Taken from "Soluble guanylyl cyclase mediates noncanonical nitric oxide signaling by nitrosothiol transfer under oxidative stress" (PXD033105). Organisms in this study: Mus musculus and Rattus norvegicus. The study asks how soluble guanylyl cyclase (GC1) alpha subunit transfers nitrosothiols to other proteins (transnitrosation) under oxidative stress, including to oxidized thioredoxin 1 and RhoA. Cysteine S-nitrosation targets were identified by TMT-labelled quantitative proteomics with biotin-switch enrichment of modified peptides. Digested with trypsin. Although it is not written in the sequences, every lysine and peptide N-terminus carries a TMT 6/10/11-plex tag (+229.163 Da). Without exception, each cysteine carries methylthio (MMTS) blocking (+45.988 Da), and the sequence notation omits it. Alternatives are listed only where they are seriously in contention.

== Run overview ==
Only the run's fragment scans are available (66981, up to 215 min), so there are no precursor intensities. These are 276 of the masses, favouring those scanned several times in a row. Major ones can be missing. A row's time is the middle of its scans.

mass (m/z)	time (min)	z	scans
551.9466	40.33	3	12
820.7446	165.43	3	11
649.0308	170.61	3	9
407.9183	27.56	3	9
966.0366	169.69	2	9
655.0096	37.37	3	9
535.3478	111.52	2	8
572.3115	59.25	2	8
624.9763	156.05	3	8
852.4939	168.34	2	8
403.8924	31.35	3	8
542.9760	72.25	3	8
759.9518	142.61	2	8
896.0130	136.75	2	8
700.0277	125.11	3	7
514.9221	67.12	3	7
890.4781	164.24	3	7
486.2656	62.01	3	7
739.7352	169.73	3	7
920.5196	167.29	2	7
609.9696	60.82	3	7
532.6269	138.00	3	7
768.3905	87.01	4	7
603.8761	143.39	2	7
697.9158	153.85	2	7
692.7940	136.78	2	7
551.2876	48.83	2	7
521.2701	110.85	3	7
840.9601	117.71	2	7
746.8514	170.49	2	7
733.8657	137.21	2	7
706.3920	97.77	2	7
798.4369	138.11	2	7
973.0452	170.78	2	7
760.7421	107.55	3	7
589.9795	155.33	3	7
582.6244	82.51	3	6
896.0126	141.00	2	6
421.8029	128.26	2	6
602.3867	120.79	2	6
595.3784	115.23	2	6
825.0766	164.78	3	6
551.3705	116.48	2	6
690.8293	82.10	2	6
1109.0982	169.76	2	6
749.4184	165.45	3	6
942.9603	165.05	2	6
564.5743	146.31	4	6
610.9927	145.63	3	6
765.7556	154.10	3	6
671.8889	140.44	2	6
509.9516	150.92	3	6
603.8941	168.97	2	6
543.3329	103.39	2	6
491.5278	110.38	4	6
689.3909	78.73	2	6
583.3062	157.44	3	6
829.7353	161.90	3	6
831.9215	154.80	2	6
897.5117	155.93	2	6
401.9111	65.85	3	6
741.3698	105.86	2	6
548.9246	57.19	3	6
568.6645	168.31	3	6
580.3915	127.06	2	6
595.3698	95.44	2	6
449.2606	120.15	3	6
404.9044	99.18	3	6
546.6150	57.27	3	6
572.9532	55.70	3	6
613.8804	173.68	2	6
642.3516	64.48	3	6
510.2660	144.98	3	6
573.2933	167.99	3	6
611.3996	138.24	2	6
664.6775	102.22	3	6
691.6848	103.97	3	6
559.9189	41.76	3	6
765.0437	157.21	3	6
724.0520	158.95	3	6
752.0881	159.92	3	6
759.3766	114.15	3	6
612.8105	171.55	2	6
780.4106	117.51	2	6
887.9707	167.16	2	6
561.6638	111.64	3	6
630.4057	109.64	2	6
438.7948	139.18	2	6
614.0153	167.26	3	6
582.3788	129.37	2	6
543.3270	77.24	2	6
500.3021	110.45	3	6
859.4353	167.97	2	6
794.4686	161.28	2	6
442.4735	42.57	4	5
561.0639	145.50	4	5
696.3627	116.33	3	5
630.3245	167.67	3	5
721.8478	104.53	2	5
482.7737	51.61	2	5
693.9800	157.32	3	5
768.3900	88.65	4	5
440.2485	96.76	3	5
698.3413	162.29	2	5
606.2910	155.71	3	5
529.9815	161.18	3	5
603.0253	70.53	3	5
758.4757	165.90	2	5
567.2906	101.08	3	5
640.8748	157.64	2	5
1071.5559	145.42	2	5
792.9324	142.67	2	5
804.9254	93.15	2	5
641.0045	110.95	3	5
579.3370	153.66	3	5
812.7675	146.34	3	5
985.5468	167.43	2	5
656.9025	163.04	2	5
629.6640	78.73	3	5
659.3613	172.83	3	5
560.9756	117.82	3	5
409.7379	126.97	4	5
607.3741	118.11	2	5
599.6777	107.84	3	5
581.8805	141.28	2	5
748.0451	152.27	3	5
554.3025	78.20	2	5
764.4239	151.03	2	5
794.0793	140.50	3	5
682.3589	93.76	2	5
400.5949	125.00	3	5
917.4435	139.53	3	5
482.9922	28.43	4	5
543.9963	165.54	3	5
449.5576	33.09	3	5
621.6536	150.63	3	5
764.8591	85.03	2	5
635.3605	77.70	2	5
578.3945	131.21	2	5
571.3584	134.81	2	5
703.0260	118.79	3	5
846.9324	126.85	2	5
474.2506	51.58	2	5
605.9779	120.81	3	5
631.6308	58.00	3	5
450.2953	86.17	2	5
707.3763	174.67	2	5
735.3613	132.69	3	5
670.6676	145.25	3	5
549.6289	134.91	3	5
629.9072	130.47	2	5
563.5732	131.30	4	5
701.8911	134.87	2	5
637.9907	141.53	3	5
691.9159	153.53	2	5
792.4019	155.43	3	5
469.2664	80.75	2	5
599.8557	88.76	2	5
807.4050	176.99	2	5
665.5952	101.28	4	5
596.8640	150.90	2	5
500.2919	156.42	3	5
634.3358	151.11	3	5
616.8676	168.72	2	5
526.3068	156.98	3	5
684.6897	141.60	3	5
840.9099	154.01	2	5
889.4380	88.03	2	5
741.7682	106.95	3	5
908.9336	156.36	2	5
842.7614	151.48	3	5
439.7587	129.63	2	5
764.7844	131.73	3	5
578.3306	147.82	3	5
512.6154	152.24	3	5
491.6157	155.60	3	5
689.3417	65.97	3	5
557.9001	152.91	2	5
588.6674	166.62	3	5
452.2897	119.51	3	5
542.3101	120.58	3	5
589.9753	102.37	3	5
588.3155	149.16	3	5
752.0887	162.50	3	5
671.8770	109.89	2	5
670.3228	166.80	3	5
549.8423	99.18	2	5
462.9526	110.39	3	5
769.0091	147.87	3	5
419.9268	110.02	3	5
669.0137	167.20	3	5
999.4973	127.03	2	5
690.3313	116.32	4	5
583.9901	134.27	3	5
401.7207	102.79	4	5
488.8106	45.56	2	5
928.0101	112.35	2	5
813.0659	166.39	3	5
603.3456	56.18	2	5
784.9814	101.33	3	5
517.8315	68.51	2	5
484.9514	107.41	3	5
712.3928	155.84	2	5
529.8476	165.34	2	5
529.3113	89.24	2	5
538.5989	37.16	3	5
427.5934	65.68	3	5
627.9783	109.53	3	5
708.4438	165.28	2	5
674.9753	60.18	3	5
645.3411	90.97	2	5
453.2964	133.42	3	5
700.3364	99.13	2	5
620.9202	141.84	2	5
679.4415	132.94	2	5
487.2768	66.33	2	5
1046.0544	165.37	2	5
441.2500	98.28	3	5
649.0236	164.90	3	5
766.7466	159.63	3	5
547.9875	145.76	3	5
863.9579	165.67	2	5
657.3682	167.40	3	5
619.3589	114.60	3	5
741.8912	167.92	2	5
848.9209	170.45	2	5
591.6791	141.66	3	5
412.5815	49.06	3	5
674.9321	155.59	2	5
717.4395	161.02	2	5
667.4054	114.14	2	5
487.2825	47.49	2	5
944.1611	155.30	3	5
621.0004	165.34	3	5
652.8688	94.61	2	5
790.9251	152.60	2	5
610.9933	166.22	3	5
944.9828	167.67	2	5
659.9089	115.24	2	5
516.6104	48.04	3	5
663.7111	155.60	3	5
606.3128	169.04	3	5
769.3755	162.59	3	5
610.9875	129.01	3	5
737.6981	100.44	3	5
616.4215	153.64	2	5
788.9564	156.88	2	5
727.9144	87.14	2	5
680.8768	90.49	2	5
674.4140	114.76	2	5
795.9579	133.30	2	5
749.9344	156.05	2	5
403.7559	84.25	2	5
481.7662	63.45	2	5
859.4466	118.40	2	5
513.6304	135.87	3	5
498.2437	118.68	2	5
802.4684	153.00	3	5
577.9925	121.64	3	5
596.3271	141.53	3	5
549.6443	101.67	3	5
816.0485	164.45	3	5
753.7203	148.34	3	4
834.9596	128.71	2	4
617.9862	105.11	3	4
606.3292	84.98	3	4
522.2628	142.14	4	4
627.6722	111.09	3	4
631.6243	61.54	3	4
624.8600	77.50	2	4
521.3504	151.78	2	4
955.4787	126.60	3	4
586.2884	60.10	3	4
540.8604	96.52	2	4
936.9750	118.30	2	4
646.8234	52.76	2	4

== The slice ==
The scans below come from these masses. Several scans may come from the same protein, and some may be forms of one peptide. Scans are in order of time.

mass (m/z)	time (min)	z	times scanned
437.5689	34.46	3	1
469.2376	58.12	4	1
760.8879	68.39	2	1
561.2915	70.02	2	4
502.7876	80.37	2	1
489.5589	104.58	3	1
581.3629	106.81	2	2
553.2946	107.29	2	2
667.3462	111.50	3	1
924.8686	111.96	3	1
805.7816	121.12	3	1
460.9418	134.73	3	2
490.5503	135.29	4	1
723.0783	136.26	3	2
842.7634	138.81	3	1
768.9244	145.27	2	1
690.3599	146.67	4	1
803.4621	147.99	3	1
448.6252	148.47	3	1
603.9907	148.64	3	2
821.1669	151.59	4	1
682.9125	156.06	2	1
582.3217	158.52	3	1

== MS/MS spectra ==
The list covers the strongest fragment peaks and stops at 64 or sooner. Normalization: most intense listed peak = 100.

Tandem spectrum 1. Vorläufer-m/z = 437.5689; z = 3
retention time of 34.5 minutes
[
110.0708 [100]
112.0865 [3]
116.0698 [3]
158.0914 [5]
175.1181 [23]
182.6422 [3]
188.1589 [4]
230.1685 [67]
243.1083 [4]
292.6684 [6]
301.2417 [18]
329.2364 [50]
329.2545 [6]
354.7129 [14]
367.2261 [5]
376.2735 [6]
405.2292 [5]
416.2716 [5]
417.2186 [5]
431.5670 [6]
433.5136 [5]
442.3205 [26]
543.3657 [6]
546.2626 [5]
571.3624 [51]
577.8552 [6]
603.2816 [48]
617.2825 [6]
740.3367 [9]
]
Identified fragments: 175.1181: y1; 417.2186: y3; 546.2626: y4; 603.2816: y5; 740.3367: y6; 329.2364: b1; 442.3205: b2; 571.3624: b3; 354.7129: b4^2; 158.0914: y1-NH3; 301.2417: a1; 543.3657: a3; 431.5670: precursor-H2O^3; 243.1083: internal-QN; 110.0708: H immonium; 112.0865: R-NH3 immonium; 230.1685: tag ion
Proposed peptides:
* VIEHGEQNR [confident, 99%]

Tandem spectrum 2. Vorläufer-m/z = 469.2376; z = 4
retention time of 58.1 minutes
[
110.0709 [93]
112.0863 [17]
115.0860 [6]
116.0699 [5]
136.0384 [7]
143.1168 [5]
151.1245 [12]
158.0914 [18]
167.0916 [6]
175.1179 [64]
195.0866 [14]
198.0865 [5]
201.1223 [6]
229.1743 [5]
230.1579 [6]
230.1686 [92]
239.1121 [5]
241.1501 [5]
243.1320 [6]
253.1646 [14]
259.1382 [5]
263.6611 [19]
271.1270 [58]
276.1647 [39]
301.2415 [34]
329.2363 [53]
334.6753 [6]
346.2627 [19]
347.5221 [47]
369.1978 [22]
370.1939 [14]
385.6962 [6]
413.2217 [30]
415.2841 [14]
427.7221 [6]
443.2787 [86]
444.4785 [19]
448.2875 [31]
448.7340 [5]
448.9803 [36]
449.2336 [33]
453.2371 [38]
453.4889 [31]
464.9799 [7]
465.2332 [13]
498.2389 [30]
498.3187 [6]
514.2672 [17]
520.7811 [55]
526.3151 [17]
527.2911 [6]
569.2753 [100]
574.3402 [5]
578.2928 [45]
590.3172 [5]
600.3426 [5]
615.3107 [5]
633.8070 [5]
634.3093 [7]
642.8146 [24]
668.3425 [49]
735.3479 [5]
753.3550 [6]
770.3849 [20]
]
Identified fragments: 175.1179: y1; 276.1647: y2; 413.2217: y3; 514.2672: y4; 520.7811: y8^2; 347.5221: y8^3; 578.2928: y9^2; 642.8146: y10^2; 329.2363: b1; 443.2787: b2; 590.3172: b3; 158.0914: y1-NH3; 259.1382: y2-NH3; 753.3550: y6-H2O; 633.8070: y10-H2O^2; 526.3151: b3-CH4SO; 770.3849: b5-CH4SO; 301.2415: a1; 415.2841: a2; 453.2371: precursor-CH4SO^4; 464.9799: precursor-NH3^4; 239.1121: internal-TH; 527.2911: internal-LREQ; 110.0709: H immonium; 112.0863: R-NH3 immonium; 230.1686: tag ion; 453.4889: precursor-CH4SO^4 M+1; 465.2332: precursor-NH3^4 M+1; 634.3093: y10-H2O^2 M+1
Proposed peptides:
* VNM[Oxidation]EDLREQTHTR [confident, 99%]

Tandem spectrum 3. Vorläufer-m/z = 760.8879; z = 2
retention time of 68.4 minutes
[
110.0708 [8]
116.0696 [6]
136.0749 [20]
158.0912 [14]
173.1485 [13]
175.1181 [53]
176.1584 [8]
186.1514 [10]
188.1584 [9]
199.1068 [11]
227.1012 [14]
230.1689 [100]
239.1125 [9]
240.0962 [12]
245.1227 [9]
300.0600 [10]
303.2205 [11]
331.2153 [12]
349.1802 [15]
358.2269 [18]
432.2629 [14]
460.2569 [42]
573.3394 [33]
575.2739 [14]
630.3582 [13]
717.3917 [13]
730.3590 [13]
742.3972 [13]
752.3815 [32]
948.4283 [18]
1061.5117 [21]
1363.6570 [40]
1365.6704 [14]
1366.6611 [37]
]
Identified fragments: 175.1181: y1; 349.1802: y3; 575.2739: y5; 948.4283: y9; 1061.5117: y10; 331.2153: b1; 460.2569: b2; 573.3394: b3; 630.3582: b4; 717.3917: b5; 158.0912: y1-NH3; 245.1227: y2-NH3; 303.2205: a1; 432.2629: a2; 199.1068: internal-TP; 227.1012: internal-PE; 230.1689: tag ion
Proposed peptides:
* TELGSQTPESSR [confident, 99%]

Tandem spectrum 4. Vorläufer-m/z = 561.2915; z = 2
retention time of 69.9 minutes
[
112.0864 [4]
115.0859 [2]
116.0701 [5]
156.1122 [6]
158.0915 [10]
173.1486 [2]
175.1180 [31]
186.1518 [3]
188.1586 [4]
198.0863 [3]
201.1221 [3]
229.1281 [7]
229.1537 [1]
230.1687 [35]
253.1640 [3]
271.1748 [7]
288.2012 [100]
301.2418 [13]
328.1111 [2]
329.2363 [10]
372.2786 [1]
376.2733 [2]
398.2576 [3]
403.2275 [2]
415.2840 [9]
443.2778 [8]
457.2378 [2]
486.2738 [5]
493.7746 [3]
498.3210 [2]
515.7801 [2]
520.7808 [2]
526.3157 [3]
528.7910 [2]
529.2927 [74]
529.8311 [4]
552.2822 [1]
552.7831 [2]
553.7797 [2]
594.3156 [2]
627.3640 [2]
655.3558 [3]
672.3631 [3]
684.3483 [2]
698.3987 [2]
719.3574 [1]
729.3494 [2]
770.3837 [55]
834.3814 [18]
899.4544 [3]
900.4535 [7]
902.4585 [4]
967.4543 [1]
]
Compared with scan 2, the neutral mass is about 752.35 Da lighter. Recurring here: that scan's b1, b2 and y1.
Identified fragments: 175.1180: y1; 288.2012: y2; 403.2275: y3; 329.2363: b1; 443.2778: b2; 719.3574: b4; 834.3814: b5; 158.0915: y1-NH3; 271.1748: y2-NH3; 729.3494: y6-CH4SO; 526.3157: b3-CH4SO; 655.3558: b4-CH4SO; 770.3837: b5-CH4SO; 301.2418: a1; 415.2840: a2; 529.2927: precursor-CH4SO^2; 552.2822: precursor-H2O^2; 552.7831: precursor-NH3^2; 112.0864: R-NH3 immonium; 230.1687: tag ion
Proposed peptides:
* VNM[Oxidation]EDLR [confident, 99%]

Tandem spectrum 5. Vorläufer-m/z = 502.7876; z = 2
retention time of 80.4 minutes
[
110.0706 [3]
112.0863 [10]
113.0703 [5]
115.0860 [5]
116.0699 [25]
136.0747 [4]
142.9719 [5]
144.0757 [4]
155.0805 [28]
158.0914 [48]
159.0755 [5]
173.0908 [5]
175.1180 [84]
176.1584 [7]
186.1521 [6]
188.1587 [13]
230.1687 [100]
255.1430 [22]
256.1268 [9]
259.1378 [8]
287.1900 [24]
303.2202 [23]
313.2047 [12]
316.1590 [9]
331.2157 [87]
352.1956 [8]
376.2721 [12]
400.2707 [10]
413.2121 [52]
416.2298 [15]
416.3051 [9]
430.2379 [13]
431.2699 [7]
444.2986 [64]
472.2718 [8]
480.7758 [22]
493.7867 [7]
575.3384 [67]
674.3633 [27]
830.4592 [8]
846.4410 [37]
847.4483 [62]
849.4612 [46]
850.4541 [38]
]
Identified fragments: none
Proposed peptides: no peptide assigned

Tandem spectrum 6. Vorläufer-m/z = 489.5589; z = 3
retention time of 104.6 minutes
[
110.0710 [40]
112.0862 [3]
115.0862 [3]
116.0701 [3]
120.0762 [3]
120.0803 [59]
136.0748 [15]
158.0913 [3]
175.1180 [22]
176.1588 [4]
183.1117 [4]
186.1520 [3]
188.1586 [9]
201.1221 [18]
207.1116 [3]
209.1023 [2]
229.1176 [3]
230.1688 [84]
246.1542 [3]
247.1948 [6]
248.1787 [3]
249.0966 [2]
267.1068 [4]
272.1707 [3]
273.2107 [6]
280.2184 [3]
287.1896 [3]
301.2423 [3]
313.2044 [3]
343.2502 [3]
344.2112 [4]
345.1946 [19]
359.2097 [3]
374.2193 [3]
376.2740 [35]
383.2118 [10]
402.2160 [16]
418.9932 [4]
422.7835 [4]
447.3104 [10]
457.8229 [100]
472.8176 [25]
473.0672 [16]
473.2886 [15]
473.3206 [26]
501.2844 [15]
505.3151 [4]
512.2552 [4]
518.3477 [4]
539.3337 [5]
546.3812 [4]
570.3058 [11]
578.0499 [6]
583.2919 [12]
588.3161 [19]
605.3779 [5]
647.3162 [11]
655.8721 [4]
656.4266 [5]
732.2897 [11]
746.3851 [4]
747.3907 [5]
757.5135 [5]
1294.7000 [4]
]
Identified fragments: 175.1180: y1; 246.1542: y2; 383.2118: y3; 512.2552: y4; 583.2919: y5; 732.2897: y6; 345.1946: b1; 402.2160: b2; 501.2844: b3; 588.3161: b4; 158.0913: y1-NH3; 570.3058: b4-H2O; 374.2193: a2; 473.2886: a3; 110.0710: H immonium; 112.0862: R-NH3 immonium; 120.0803: F immonium; 230.1688: tag ion
Proposed peptides:
* DGVSFCAEHAR [confident, 99%]

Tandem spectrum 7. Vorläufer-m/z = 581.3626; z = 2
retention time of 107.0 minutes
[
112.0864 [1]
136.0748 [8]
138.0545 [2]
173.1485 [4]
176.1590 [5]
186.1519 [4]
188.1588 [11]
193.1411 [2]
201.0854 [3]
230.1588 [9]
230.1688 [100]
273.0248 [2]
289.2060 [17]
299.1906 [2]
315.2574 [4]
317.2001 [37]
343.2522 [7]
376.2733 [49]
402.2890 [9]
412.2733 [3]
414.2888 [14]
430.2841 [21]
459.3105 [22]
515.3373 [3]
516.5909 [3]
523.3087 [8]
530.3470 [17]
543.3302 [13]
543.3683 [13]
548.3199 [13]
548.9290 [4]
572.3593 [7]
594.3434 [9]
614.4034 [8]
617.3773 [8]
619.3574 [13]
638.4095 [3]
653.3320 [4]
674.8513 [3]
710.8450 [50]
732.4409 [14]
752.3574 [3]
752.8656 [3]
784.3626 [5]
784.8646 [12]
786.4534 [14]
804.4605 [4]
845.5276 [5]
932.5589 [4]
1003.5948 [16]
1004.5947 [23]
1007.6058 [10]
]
Identified fragments: 376.2733: y1; 548.3199: y3; 619.3574: y4; 732.4409: y5; 845.5276: y6; 317.2001: b1; 430.2841: b2; 543.3683: b3; 614.4034: b4; 786.4534: b6; 412.2733: b2-H2O; 289.2060: a1; 402.2890: a2; 572.3593: precursor-H2O^2; 230.1688: tag ion
Proposed peptides:
* SILAGDK [confident, 98%]

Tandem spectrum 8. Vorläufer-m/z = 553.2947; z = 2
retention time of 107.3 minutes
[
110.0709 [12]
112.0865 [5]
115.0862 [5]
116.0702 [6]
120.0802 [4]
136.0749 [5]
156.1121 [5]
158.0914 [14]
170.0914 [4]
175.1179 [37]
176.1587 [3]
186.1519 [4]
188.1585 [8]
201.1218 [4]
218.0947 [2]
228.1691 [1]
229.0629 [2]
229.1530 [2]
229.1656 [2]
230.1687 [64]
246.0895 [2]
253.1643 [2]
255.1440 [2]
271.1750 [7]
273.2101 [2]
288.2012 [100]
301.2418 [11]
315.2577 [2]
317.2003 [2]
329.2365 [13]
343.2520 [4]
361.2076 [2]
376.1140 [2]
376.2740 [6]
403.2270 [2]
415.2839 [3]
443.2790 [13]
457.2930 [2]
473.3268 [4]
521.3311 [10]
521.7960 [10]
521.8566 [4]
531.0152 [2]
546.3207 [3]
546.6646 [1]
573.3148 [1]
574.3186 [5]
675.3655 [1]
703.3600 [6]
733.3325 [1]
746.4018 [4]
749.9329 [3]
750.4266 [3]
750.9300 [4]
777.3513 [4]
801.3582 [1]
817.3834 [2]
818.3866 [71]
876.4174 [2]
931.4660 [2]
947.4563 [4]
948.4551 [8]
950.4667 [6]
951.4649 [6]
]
Relative to scan 4, the neutral mass is about 15.99 Da lighter. Shared peaks include that scan's b1, b2, y1, y2 and y3. Moved by the same mass: scan 4's b4 to 703.3600, b5 to 818.3866.
Identified fragments: 175.1179: y1; 288.2012: y2; 403.2270: y3; 777.3513: y6; 329.2365: b1; 443.2790: b2; 574.3186: b3; 703.3600: b4; 818.3866: b5; 931.4660: b6; 158.0914: y1-NH3; 271.1750: y2-NH3; 801.3582: b5-NH3; 301.2418: a1; 415.2839: a2; 546.3207: a3; 675.3655: a4; 218.0947: internal-NM-CO; 246.0895: internal-NM; 376.1140: internal-MED; 112.0865: R-NH3 immonium; 230.1687: tag ion
Proposed peptides:
* VNMEDLR [confident, 99%]

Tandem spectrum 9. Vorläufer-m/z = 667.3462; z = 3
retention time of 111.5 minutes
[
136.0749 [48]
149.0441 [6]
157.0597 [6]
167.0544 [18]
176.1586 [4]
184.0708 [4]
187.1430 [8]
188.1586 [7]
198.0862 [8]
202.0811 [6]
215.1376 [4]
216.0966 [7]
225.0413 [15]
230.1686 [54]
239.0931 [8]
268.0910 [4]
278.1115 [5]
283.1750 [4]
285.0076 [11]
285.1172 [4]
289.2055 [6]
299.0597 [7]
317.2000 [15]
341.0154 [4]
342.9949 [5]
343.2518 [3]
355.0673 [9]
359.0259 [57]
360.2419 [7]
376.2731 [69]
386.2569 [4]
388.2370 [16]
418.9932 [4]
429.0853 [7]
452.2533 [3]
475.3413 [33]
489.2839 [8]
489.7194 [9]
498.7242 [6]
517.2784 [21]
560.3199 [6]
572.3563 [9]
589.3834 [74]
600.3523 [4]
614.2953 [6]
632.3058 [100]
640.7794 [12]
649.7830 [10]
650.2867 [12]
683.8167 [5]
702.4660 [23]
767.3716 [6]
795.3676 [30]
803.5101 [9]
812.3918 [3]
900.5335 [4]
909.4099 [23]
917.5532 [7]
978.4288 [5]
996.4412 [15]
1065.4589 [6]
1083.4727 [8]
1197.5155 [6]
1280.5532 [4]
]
Identified fragments: 376.2731: y1; 475.3413: y2; 589.3834: y3; 702.4660: y4; 803.5101: y5; 917.5532: y6; 317.2000: b1; 388.2370: b2; 517.2784: b3; 632.3058: b4; 795.3676: b5; 909.4099: b6; 996.4412: b7; 1083.4727: b8; 1197.5155: b9; 572.3563: y3-NH3; 900.5335: y6-NH3; 614.2953: b4-H2O; 978.4288: b7-H2O; 1065.4589: b8-H2O; 1280.5532: b10-H2O; 289.2055: a1; 360.2419: a2; 489.2839: a3; 767.3716: a5; 184.0708: internal-NS-H2O; 187.1430: internal-TL-CO; 198.0862: internal-NT-H2O; 202.0811: internal-NS; 215.1376: internal-TL; 216.0966: internal-NT; 278.1115: internal-YN; 136.0749: Y immonium; 230.1686: tag ion
Proposed peptides:
* SAEDYNSSNTLNVK [confident, 99%]

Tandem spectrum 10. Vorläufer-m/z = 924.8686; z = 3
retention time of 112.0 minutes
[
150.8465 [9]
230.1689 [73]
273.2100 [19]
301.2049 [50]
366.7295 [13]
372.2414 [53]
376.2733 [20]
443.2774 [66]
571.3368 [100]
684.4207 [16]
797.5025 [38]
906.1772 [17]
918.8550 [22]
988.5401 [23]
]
Identified fragments: 376.2733: y1; 988.5401: y14^2; 301.2049: b1; 372.2414: b2; 443.2774: b3; 571.3368: b4; 684.4207: b5; 797.5025: b6; 273.2100: a1; 918.8550: precursor-H2O^3; 230.1689: tag ion
Proposed peptides:
* AAAQLLQSQAQQSGAQQTKK [fairly confident, 90%]

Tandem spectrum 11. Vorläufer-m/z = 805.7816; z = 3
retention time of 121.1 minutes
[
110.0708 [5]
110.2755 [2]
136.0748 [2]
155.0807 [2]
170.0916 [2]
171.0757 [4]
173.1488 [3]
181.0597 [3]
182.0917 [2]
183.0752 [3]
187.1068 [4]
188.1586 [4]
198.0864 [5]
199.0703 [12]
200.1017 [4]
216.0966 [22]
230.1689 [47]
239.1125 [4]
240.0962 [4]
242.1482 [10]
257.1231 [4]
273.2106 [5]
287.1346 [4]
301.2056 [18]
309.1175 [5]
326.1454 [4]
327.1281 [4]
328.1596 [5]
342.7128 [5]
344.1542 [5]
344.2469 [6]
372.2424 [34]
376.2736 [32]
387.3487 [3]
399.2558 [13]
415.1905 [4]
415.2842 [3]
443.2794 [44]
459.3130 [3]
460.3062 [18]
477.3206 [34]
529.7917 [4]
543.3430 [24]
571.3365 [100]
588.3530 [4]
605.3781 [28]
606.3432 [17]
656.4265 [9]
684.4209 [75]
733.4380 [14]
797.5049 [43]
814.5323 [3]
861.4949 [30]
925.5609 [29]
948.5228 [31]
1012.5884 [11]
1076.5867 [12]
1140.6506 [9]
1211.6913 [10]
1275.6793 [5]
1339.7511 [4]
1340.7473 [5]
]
Compared with scan 10, this peptide measures about 357.26 Da lighter. The peaks in common include that scan's b1, b2, b3, b4, b5, b6 and y1.
Identified fragments: 376.2736: y1; 477.3206: y2; 605.3781: y3; 733.4380: y4; 861.4949: y6; 948.5228: y7; 1076.5867: y8; 1275.6793: y10; 301.2056: b1; 372.2424: b2; 443.2794: b3; 571.3365: b4; 684.4209: b5; 797.5049: b6; 925.5609: b7; 1012.5884: b8; 1140.6506: b9; 1211.6913: b10; 1339.7511: b11; 459.3130: y2-H2O; 588.3530: y3-NH3; 529.7917: y8-H2O^2; 273.2106: a1; 344.2469: a2; 415.2842: a3; 543.3430: a4; 656.4265: a5; 198.0864: internal-QS-H2O; 200.1017: internal-AQ; 216.0966: internal-QS; 242.1482: internal-QL; 257.1231: internal-QQ; 287.1346: internal-SQA; 326.1454: internal-QSQ-H2O; 328.1596: internal-QAQ; 344.1542: internal-QSQ; 415.1905: internal-QSQA; 230.1689: tag ion; 1340.7473: b11 M+1
Proposed peptides:
* AAAQLLQSQAQQSGAQQTK [confident, 99%]

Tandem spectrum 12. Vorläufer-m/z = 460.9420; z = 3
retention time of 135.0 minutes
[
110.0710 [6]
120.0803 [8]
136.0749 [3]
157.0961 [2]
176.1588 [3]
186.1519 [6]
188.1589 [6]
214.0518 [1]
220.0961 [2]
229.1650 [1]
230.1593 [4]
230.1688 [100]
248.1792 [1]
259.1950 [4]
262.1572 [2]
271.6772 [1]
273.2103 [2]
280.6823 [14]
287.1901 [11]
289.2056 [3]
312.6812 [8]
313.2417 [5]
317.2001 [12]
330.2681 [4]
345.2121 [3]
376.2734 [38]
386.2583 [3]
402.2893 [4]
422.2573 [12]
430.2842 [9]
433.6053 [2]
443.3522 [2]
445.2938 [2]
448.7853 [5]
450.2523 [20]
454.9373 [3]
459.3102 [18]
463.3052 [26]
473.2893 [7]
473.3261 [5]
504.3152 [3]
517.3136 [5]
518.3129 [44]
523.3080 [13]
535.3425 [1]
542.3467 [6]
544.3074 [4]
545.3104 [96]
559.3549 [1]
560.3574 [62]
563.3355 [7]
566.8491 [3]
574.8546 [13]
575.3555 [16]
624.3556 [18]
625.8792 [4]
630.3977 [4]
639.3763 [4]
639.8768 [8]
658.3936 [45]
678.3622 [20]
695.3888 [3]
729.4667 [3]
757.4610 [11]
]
Identified fragments: 376.2734: y1; 523.3080: y2; 262.1572: y2^2; 624.3556: y3; 312.6812: y3^2; 317.2001: b1; 430.2842: b2; 545.3104: b3; 658.3936: b4; 757.4610: b5; 459.3102: y2-CH4SO; 230.1593: y2-CH4SO^2; 560.3574: y3-CH4SO; 280.6823: y3-CH4SO^2; 289.2056: a1; 402.2893: a2; 517.3136: a3; 630.3977: a4; 729.4667: a5; 454.9373: precursor-H2O^3; 230.1688: tag ion
Proposed peptides:
* SLDLVTM[Oxidation]K [confident, 99%]

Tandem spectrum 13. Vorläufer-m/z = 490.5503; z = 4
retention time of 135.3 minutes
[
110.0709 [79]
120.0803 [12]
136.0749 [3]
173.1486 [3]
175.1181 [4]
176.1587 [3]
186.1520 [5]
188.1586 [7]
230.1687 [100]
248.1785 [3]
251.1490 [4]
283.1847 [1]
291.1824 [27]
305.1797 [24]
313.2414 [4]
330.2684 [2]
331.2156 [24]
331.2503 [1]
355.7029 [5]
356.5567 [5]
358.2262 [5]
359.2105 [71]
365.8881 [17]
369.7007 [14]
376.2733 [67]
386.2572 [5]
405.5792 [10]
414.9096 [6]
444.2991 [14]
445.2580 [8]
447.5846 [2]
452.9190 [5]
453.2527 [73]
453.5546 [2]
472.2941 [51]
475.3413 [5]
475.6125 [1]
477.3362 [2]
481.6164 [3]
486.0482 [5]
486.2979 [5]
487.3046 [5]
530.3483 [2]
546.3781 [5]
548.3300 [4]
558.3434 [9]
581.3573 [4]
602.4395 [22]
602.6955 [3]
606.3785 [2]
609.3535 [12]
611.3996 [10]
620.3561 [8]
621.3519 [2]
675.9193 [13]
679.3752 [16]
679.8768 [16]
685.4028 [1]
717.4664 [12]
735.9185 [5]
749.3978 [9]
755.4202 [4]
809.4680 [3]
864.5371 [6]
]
Identified fragments: 376.2733: y1; 602.4395: y3; 717.4664: y4; 864.5371: y5; 611.3996: y6^2; 675.9193: y7^2; 359.2105: b1; 472.2941: b2; 609.3535: b3; 305.1797: b3^2; 369.7007: b4^2; 548.3300: b5^2; 365.8881: b5^3; 414.9096: b6^3; 679.3752: b7^2; 453.2527: b7^3; 735.9185: b8^2; 331.2156: a1; 444.2991: a2; 581.3573: a3; 486.0482: precursor-H2O^4; 486.2979: precursor-NH3^4; 251.1490: internal-LH; 487.3046: internal-EK; 620.3561: internal-KFD; 749.3978: internal-EKFD; 110.0709: H immonium; 120.0803: F immonium; 230.1687: tag ion; 679.8768: b7^2 M+1
Proposed peptides:
* ELHEKFDLLK [confident, 99%]

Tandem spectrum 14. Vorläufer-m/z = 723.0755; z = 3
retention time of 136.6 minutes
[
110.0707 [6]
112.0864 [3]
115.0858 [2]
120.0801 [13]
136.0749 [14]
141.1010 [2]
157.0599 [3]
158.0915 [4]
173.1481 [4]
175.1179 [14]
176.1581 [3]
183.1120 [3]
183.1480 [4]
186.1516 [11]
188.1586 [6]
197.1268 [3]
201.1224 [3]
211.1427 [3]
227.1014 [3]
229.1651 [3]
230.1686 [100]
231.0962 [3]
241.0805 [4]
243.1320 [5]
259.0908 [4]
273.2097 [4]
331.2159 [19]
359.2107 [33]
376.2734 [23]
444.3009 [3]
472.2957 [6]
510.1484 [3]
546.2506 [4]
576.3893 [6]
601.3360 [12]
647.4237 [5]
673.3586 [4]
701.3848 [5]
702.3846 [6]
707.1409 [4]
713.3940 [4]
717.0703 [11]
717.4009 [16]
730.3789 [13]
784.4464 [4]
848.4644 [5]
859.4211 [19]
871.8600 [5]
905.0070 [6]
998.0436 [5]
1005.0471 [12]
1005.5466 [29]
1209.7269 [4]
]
Identified fragments: 376.2734: y1; 1209.7269: y6; 848.4644: y10^2; 905.0070: y11^2; 359.2107: b1; 472.2957: b2; 601.3360: b3; 730.3789: b4; 859.4211: b5; 331.2159: a1; 444.3009: a2; 702.3846: a4; 717.0703: precursor-H2O^3; 717.4009: precursor-NH3^3; 120.0801: F immonium; 230.1686: tag ion
Proposed peptides:
* ELEEEVSNFQKK [confident, 99%]

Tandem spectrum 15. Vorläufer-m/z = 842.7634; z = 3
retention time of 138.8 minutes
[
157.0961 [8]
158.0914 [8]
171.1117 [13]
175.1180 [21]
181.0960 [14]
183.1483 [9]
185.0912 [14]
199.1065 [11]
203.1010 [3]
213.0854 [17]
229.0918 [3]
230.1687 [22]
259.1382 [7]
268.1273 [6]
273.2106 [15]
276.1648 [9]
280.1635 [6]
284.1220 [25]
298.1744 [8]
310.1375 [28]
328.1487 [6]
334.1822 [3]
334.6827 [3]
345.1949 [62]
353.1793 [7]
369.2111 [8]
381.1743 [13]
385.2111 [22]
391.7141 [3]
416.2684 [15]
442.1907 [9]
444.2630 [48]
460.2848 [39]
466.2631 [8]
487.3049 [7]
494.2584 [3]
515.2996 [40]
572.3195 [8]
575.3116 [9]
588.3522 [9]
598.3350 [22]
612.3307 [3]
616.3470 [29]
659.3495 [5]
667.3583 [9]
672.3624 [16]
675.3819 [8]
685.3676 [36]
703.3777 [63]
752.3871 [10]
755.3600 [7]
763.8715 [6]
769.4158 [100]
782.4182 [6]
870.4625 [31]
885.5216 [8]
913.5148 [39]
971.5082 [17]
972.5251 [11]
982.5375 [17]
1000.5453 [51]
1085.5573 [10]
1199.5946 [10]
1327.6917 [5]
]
Identified fragments: 175.1180: y1; 276.1648: y2; 460.2848: y4; 575.3116: y5; 672.3624: y6; 769.4158: y7; 385.2111: y7^2; 870.4625: y8; 971.5082: y9; 1085.5573: y10; 1199.5946: y11; 763.8715: y14^2; 345.1949: b1; 444.2630: b2; 515.2996: b3; 616.3470: b4; 703.3777: b5; 913.5148: b7; 1000.5453: b8; 1327.6917: b11; 158.0914: y1-NH3; 259.1382: y2-NH3; 752.3871: y7-NH3; 755.3600: y14-NH3^2; 598.3350: b4-H2O; 685.3676: b5-H2O; 782.4182: b6-H2O; 982.5375: b8-H2O; 416.2684: a2; 487.3049: a3; 588.3522: a4; 675.3819: a5; 885.5216: a7; 157.0961: internal-SP-CO; 171.1117: internal-VA; 181.0960: internal-PT-H2O; 185.0912: internal-SP; 199.1065: internal-PT; 203.1010: internal-TT; 213.0854: internal-PD; 229.0918: internal-NN; 280.1635: internal-SPI-H2O; 284.1220: internal-PDA; 298.1744: internal-SPI; 310.1375: internal-PPD; 328.1487: internal-PTE; 381.1743: internal-PPDA; 442.1907: internal-PTEN; 494.2584: internal-PPDAL; 230.1687: tag ion
Proposed peptides:
* DVATSPISPTENNTTPPDALTR [confident, 99%]

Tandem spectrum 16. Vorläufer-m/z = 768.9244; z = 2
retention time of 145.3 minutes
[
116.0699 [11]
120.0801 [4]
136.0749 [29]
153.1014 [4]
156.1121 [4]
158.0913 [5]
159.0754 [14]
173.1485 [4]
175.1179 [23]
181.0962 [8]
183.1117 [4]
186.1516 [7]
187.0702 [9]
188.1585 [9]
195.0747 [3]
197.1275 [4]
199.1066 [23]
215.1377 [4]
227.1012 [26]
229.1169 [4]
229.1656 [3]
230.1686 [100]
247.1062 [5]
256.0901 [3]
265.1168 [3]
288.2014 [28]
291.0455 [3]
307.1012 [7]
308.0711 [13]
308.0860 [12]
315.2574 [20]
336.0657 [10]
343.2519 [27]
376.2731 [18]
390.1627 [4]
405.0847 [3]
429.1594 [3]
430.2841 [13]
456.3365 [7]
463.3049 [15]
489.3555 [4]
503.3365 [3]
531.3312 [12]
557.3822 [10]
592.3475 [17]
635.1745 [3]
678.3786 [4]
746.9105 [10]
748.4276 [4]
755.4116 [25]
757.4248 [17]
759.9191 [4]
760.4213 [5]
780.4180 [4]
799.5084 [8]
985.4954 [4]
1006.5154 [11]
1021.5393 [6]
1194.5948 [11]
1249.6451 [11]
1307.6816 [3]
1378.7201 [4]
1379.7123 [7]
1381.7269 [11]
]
Identified fragments: 175.1179: y1; 288.2014: y2; 780.4180: y6; 1006.5154: y8; 1194.5948: y10; 343.2519: b1; 430.2841: b2; 531.3312: b3; 757.4248: b5; 1021.5393: b7; 1249.6451: b9; 158.0913: y1-NH3; 315.2574: a1; 503.3365: a3; 759.9191: precursor-H2O^2; 390.1627: internal-PEY; 136.0749: Y immonium; 230.1686: tag ion; 760.4213: precursor-H2O^2 M+1
Proposed peptides:
* LSTPEYTVELR [confident, 99%]

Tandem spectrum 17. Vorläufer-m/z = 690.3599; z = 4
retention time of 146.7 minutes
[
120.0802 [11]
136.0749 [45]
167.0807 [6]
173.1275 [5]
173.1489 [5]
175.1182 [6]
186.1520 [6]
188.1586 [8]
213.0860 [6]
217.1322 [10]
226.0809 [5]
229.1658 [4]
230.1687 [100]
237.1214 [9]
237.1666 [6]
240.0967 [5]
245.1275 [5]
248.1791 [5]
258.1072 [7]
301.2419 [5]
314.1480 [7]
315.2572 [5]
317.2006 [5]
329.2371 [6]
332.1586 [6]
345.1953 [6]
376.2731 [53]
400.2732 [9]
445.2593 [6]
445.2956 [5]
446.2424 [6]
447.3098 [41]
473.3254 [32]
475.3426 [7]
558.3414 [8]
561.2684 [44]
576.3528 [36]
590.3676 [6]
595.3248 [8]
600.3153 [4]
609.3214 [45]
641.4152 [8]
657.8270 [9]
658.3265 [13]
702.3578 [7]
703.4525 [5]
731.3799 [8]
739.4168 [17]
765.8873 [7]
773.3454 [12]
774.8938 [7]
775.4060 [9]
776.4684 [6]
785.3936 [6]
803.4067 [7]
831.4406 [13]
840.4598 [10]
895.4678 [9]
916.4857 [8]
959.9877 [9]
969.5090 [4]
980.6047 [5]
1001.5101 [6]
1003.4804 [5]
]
Identified fragments: 376.2731: y1; 447.3098: y2; 576.3528: y3; 739.4168: y4; 840.4598: y5; 969.5090: y6; 345.1953: b1; 446.2424: b2; 561.2684: b3; 658.3265: b4; 773.3454: b5; 609.3214: b7^2; 731.3799: b9^2; 774.8938: b10^2; 831.4406: b11^2; 895.4678: b12^2; 959.9877: b13^2; 558.3414: y3-H2O; 600.3153: b7-H2O^2; 765.8873: b10-H2O^2; 1001.5101: b14-H2O^2; 317.2006: a1; 213.0860: internal-DP; 217.1322: internal-PF-CO; 240.0967: internal-QE-H2O; 245.1275: internal-PF; 258.1072: internal-QE; 314.1480: internal-PFS-H2O; 332.1586: internal-PFS; 445.2956: internal-SK; 120.0802: F immonium; 136.0749: Y immonium; 230.1687: tag ion
Proposed peptides:
* DTDPDSKPFSLQETYEAK [confident, 99%]

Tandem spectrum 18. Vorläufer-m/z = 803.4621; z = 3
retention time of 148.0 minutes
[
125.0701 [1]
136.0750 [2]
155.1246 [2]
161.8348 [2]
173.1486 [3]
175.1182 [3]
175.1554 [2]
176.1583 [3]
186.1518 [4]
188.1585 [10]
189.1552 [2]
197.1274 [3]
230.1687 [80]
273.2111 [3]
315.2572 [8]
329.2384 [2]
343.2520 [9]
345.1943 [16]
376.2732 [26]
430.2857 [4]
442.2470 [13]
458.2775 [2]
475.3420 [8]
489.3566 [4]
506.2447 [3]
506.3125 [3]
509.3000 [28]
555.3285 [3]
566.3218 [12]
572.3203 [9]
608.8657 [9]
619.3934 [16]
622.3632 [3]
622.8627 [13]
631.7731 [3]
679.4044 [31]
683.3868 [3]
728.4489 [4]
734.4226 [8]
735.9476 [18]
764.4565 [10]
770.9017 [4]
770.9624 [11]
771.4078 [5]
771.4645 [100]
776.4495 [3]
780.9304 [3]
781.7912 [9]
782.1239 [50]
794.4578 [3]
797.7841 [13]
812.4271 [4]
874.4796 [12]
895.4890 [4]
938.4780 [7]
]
Identified fragments: 376.2732: y1; 475.3420: y2; 619.3934: y4; 734.4226: y5; 938.4780: y7; 345.1943: b1; 458.2775: b2; 509.3000: b5^2; 566.3218: b6^2; 622.8627: b7^2; 679.4044: b8^2; 735.9476: b9^2; 764.4565: b10^2; 895.4890: b12^2; 874.4796: y7-CH4SO; 430.2857: a2; 782.1239: precursor-CH4SO^3; 797.7841: precursor-NH3^3; 230.1687: tag ion
Proposed peptides:
* DIKSDNILLGM[Oxidation]DGSVK [fairly confident, 90%]

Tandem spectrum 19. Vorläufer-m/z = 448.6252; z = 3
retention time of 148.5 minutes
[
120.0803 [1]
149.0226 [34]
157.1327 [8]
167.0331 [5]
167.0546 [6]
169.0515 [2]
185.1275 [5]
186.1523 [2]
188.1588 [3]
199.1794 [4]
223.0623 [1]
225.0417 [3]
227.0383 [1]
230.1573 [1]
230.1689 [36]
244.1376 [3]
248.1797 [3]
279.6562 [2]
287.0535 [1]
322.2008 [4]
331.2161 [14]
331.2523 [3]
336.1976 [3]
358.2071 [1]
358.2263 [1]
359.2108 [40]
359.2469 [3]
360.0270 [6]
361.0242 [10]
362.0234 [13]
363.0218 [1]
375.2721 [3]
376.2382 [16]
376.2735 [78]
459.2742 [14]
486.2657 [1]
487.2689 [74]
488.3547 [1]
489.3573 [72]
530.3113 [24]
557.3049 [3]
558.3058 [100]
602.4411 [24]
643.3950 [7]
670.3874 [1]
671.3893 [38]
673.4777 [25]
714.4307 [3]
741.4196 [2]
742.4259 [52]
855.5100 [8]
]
Identified fragments: 376.2735: y1; 489.3573: y2; 602.4411: y3; 673.4777: y4; 359.2108: b1; 487.2689: b2; 558.3058: b3; 671.3893: b4; 742.4259: b5; 855.5100: b6; 359.2469: y1-NH3; 331.2161: a1; 459.2742: a2; 530.3113: a3; 643.3950: a4; 714.4307: a5; 157.1327: internal-AI-CO; 185.1275: internal-AI; 230.1689: tag ion
Proposed peptides:
* EQAIALLK [confident, 99%]

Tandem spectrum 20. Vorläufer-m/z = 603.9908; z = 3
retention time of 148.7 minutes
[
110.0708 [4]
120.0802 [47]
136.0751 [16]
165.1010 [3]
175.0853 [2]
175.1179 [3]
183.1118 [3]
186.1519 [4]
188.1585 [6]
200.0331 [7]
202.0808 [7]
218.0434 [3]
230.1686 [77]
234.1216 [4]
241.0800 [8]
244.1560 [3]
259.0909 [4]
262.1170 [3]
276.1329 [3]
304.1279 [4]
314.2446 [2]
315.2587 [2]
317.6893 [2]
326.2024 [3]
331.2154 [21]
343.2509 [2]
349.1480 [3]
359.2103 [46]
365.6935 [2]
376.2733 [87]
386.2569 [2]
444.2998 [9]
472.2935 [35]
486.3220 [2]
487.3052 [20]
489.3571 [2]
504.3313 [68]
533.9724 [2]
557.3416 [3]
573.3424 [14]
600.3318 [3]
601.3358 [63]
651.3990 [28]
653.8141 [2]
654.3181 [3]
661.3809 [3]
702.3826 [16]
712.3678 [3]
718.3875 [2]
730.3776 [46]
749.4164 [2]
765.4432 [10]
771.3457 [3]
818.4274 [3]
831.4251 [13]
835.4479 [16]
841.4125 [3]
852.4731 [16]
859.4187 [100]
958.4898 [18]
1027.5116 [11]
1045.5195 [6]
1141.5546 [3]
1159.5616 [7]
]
Against scan 14, the neutral mass is about 357.25 Da lighter. Recurring here: that scan's b1, b2, b3, b4, b5 and y1. Moved by the same mass: that scan's y6 to 852.4731 (y5 here).
Identified fragments: 376.2733: y1; 504.3313: y2; 651.3990: y3; 326.2024: y3^2; 765.4432: y4; 852.4731: y5; 359.2103: b1; 472.2935: b2; 601.3358: b3; 730.3776: b4; 859.4187: b5; 958.4898: b6; 1045.5195: b7; 1159.5616: b8; 486.3220: y2-H2O; 487.3052: y2-NH3; 244.1560: y2-NH3^2; 317.6893: y3-NH3^2; 835.4479: y5-NH3; 712.3678: b4-H2O; 841.4125: b5-H2O; 1027.5116: b7-H2O; 1141.5546: b8-H2O; 331.2154: a1; 444.2998: a2; 573.3424: a3; 702.3826: a4; 831.4251: a5; 202.0808: internal-SN; 234.1216: internal-NF-CO; 241.0800: internal-EE-H2O; 259.0909: internal-EE; 262.1170: internal-NF; 276.1329: internal-FQ; 349.1480: internal-SNF; 120.0802: F immonium; 230.1686: tag ion
Proposed peptides:
* ELEEEVSNFQK [confident, 99%]

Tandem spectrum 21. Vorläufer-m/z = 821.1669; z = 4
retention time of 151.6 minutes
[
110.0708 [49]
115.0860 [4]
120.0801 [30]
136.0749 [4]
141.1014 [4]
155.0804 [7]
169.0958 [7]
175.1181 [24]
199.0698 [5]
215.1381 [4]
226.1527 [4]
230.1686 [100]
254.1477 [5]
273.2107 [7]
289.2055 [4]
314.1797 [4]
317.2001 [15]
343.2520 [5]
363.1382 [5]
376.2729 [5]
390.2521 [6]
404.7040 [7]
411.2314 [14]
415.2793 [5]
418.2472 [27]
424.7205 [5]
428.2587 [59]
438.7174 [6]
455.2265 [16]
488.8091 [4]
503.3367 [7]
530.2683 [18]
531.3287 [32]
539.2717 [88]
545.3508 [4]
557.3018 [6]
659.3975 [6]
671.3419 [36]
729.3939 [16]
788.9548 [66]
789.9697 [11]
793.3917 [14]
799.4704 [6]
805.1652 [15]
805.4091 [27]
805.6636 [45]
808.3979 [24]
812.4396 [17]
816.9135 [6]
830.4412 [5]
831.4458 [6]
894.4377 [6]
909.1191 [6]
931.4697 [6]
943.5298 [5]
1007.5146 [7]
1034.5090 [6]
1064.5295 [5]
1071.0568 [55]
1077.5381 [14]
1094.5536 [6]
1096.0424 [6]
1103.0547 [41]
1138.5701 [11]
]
Identified fragments: 175.1181: y1; 428.2587: y4; 557.3018: y5; 671.3419: y6; 808.3979: y7; 404.7040: y7^2; 455.2265: y8^2; 1077.5381: y10; 539.2717: y10^2; 1064.5295: y17^2; 317.2001: b1; 418.2472: b2; 531.3287: b3; 793.3917: b5; 894.4377: b6; 1007.5146: b7; 1103.0547: b15^2; 909.1191: b20^3; 314.1797: y3-NH3; 411.2314: y4-NH3; 530.2683: y10-H2O^2; 729.3939: b5-CH4SO; 830.4412: b6-CH4SO; 943.5298: b7-CH4SO; 289.2055: a1; 390.2521: a2; 503.3367: a3; 805.1652: precursor-CH4SO^4; 816.9135: precursor-NH3^4; 1094.5536: precursor^3; 141.1014: internal-PA-CO; 155.0804: internal-PG; 169.0958: internal-PA; 215.1381: internal-TL; 254.1477: internal-PGV; 110.0708: H immonium; 120.0801: F immonium; 230.1686: tag ion; 805.4091: precursor-CH4SO^4 M+1; 805.6636: precursor-CH4SO^4 M+2
Proposed peptides:
* STLM[Oxidation]DTLFNTKFESDPATHNEPGVR [confident, 99%]

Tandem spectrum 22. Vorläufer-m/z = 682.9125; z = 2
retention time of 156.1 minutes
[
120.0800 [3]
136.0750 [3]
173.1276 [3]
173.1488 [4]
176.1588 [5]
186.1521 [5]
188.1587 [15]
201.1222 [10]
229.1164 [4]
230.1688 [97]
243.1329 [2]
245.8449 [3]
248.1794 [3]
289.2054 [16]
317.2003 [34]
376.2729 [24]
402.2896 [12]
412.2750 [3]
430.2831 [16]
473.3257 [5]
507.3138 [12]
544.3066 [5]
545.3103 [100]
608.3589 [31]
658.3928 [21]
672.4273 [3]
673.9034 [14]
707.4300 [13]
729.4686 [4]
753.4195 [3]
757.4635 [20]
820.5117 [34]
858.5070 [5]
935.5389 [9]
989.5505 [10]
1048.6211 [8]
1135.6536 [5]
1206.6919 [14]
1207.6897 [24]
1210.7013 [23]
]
Compared with scan 12, the neutral mass is about 15.99 Da lighter. Shared peaks include scan 12's b1, b2, b3, b4, b5 and y1. Shifted by that mass: scan 12's y2 to 507.3138, y3 to 608.3589.
Identified fragments: 376.2729: y1; 507.3138: y2; 608.3589: y3; 707.4300: y4; 820.5117: y5; 935.5389: y6; 1048.6211: y7; 317.2003: b1; 430.2831: b2; 545.3103: b3; 658.3928: b4; 757.4635: b5; 858.5070: b6; 989.5505: b7; 412.2750: b2-H2O; 289.2054: a1; 402.2896: a2; 729.4686: a5; 673.9034: precursor-H2O^2; 173.1276: internal-VT-CO; 201.1222: internal-VT; 229.1164: internal-LD; 230.1688: tag ion
Proposed peptides:
* SLDLVTMK [confident, 99%]

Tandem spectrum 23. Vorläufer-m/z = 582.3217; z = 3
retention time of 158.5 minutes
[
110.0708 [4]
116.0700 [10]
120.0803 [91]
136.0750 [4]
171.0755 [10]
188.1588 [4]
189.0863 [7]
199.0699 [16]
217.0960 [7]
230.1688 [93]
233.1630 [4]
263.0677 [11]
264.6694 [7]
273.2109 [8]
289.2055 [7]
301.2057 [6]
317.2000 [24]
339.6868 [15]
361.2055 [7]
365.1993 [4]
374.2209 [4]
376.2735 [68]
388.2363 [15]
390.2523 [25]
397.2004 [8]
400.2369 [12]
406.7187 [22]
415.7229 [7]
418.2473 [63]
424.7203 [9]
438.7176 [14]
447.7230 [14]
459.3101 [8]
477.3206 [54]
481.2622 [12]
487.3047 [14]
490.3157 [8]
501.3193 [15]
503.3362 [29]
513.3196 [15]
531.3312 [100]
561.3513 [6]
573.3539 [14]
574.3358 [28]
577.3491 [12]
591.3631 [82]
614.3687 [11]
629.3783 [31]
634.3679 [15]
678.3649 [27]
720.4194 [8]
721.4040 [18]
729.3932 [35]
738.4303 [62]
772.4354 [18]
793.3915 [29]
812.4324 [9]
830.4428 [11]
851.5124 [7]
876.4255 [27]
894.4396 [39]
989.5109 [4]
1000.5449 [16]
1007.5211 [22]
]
Relative to scan 21, the neutral mass is about 1536.70 Da lighter. The peaks in common include scan 21's b1, b2, b3, b5, b6 and b7.
Identified fragments: 376.2735: y1; 477.3206: y2; 591.3631: y3; 738.4303: y4; 851.5124: y5; 317.2000: b1; 418.2473: b2; 531.3312: b3; 678.3649: b4; 793.3915: b5; 894.4396: b6; 1007.5211: b7; 459.3101: y2-H2O; 573.3539: y3-H2O; 574.3358: y3-NH3; 720.4194: y4-H2O; 721.4040: y4-NH3; 361.2055: y4-NH3^2; 400.2369: b2-H2O; 513.3196: b3-H2O; 614.3687: b4-CH4SO; 729.3932: b5-CH4SO; 830.4428: b6-CH4SO; 876.4255: b6-H2O; 989.5109: b7-H2O; 289.2055: a1; 390.2523: a2; 503.3362: a3; 263.0677: internal-M[Oxidation]D; 120.0803: F immonium; 230.1688: tag ion
Proposed peptides:
* STLM[Oxidation]DTLFNTK [confident, 99%]

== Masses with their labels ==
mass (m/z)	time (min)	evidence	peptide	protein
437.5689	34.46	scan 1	VIEHGEQNR	Arhgap27
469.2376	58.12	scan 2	VNM[Oxidation]EDLREQTHTR	Septin11
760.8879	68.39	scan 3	TELGSQTPESSR	Kansl2
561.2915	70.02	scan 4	VNM[Oxidation]EDLR	Septin11 (or a close relative)
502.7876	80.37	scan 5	unknown	-
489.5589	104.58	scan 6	DGVSFCAEHAR	Kansl2
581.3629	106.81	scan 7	SILAGDK	Pak1
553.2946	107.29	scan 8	VNMEDLR	Septin11 (or a close relative)
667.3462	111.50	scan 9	SAEDYNSSNTLNVK	Pak1
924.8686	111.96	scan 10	AAAQLLQSQAQQSGAQQTKK	Septin11
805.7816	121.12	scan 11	AAAQLLQSQAQQSGAQQTK	Septin11
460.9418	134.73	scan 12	SLDLVTM[Oxidation]K	Septin11 (or a close relative)
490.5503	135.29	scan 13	ELHEKFDLLK	Septin11
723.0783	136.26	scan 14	ELEEEVSNFQKK	Septin11
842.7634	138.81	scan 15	DVATSPISPTENNTTPPDALTR	Pak1
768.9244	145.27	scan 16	LSTPEYTVELR	Arhgap27
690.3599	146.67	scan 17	DTDPDSKPFSLQETYEAK	Septin11 (or a close relative)
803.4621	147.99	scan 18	DIKSDNILLGM[Oxidation]DGSVK	Pak1 (or a close relative)
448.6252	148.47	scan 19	EQAIALLK	Tns1
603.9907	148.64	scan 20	ELEEEVSNFQK	Septin11
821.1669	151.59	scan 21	STLM[Oxidation]DTLFNTKFESDPATHNEPGVR	Septin11
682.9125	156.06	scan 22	SLDLVTMK	Septin11 (or a close relative)
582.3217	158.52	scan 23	STLM[Oxidation]DTLFNTK	Septin11 (or a close relative)

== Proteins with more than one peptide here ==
- Scans 1 and 16: 2 peptides of Rho GTPase-activating protein 27 (Arhgap27, Q6TLK4, Rattus norvegicus). These scans cover residues 533-543 and 812-820 of its 869 residues.
- Scans 2, 4, 8, 10, 11, 12, 13, 14, 17, 20, 21, 22 and 23: 11 peptides of Septin-11 (Septin11, B3GNI6, Rattus norvegicus). These scans cover residues 55-79, 163-170, 280-292, 309-326, 362-371, 387-398 and 400-419 of its 431 residues. 4 of the peptides could also come from a close relative.
- Scans 3 and 6: 2 peptides of KAT8 regulatory NSL complex subunit 2 (Kansl2, Q6AY70, Rattus norvegicus). These scans cover residues 83-93 and 125-136 of its 488 residues.
- Scans 7, 9, 15 and 18: 4 peptides of Serine/threonine-protein kinase PAK 1 (Pak1, P35465, Rattus norvegicus). These scans cover residues 57-63, 149-162, 215-236 and 388-403 of its 544 residues. 1 of the peptides could also come from a close relative.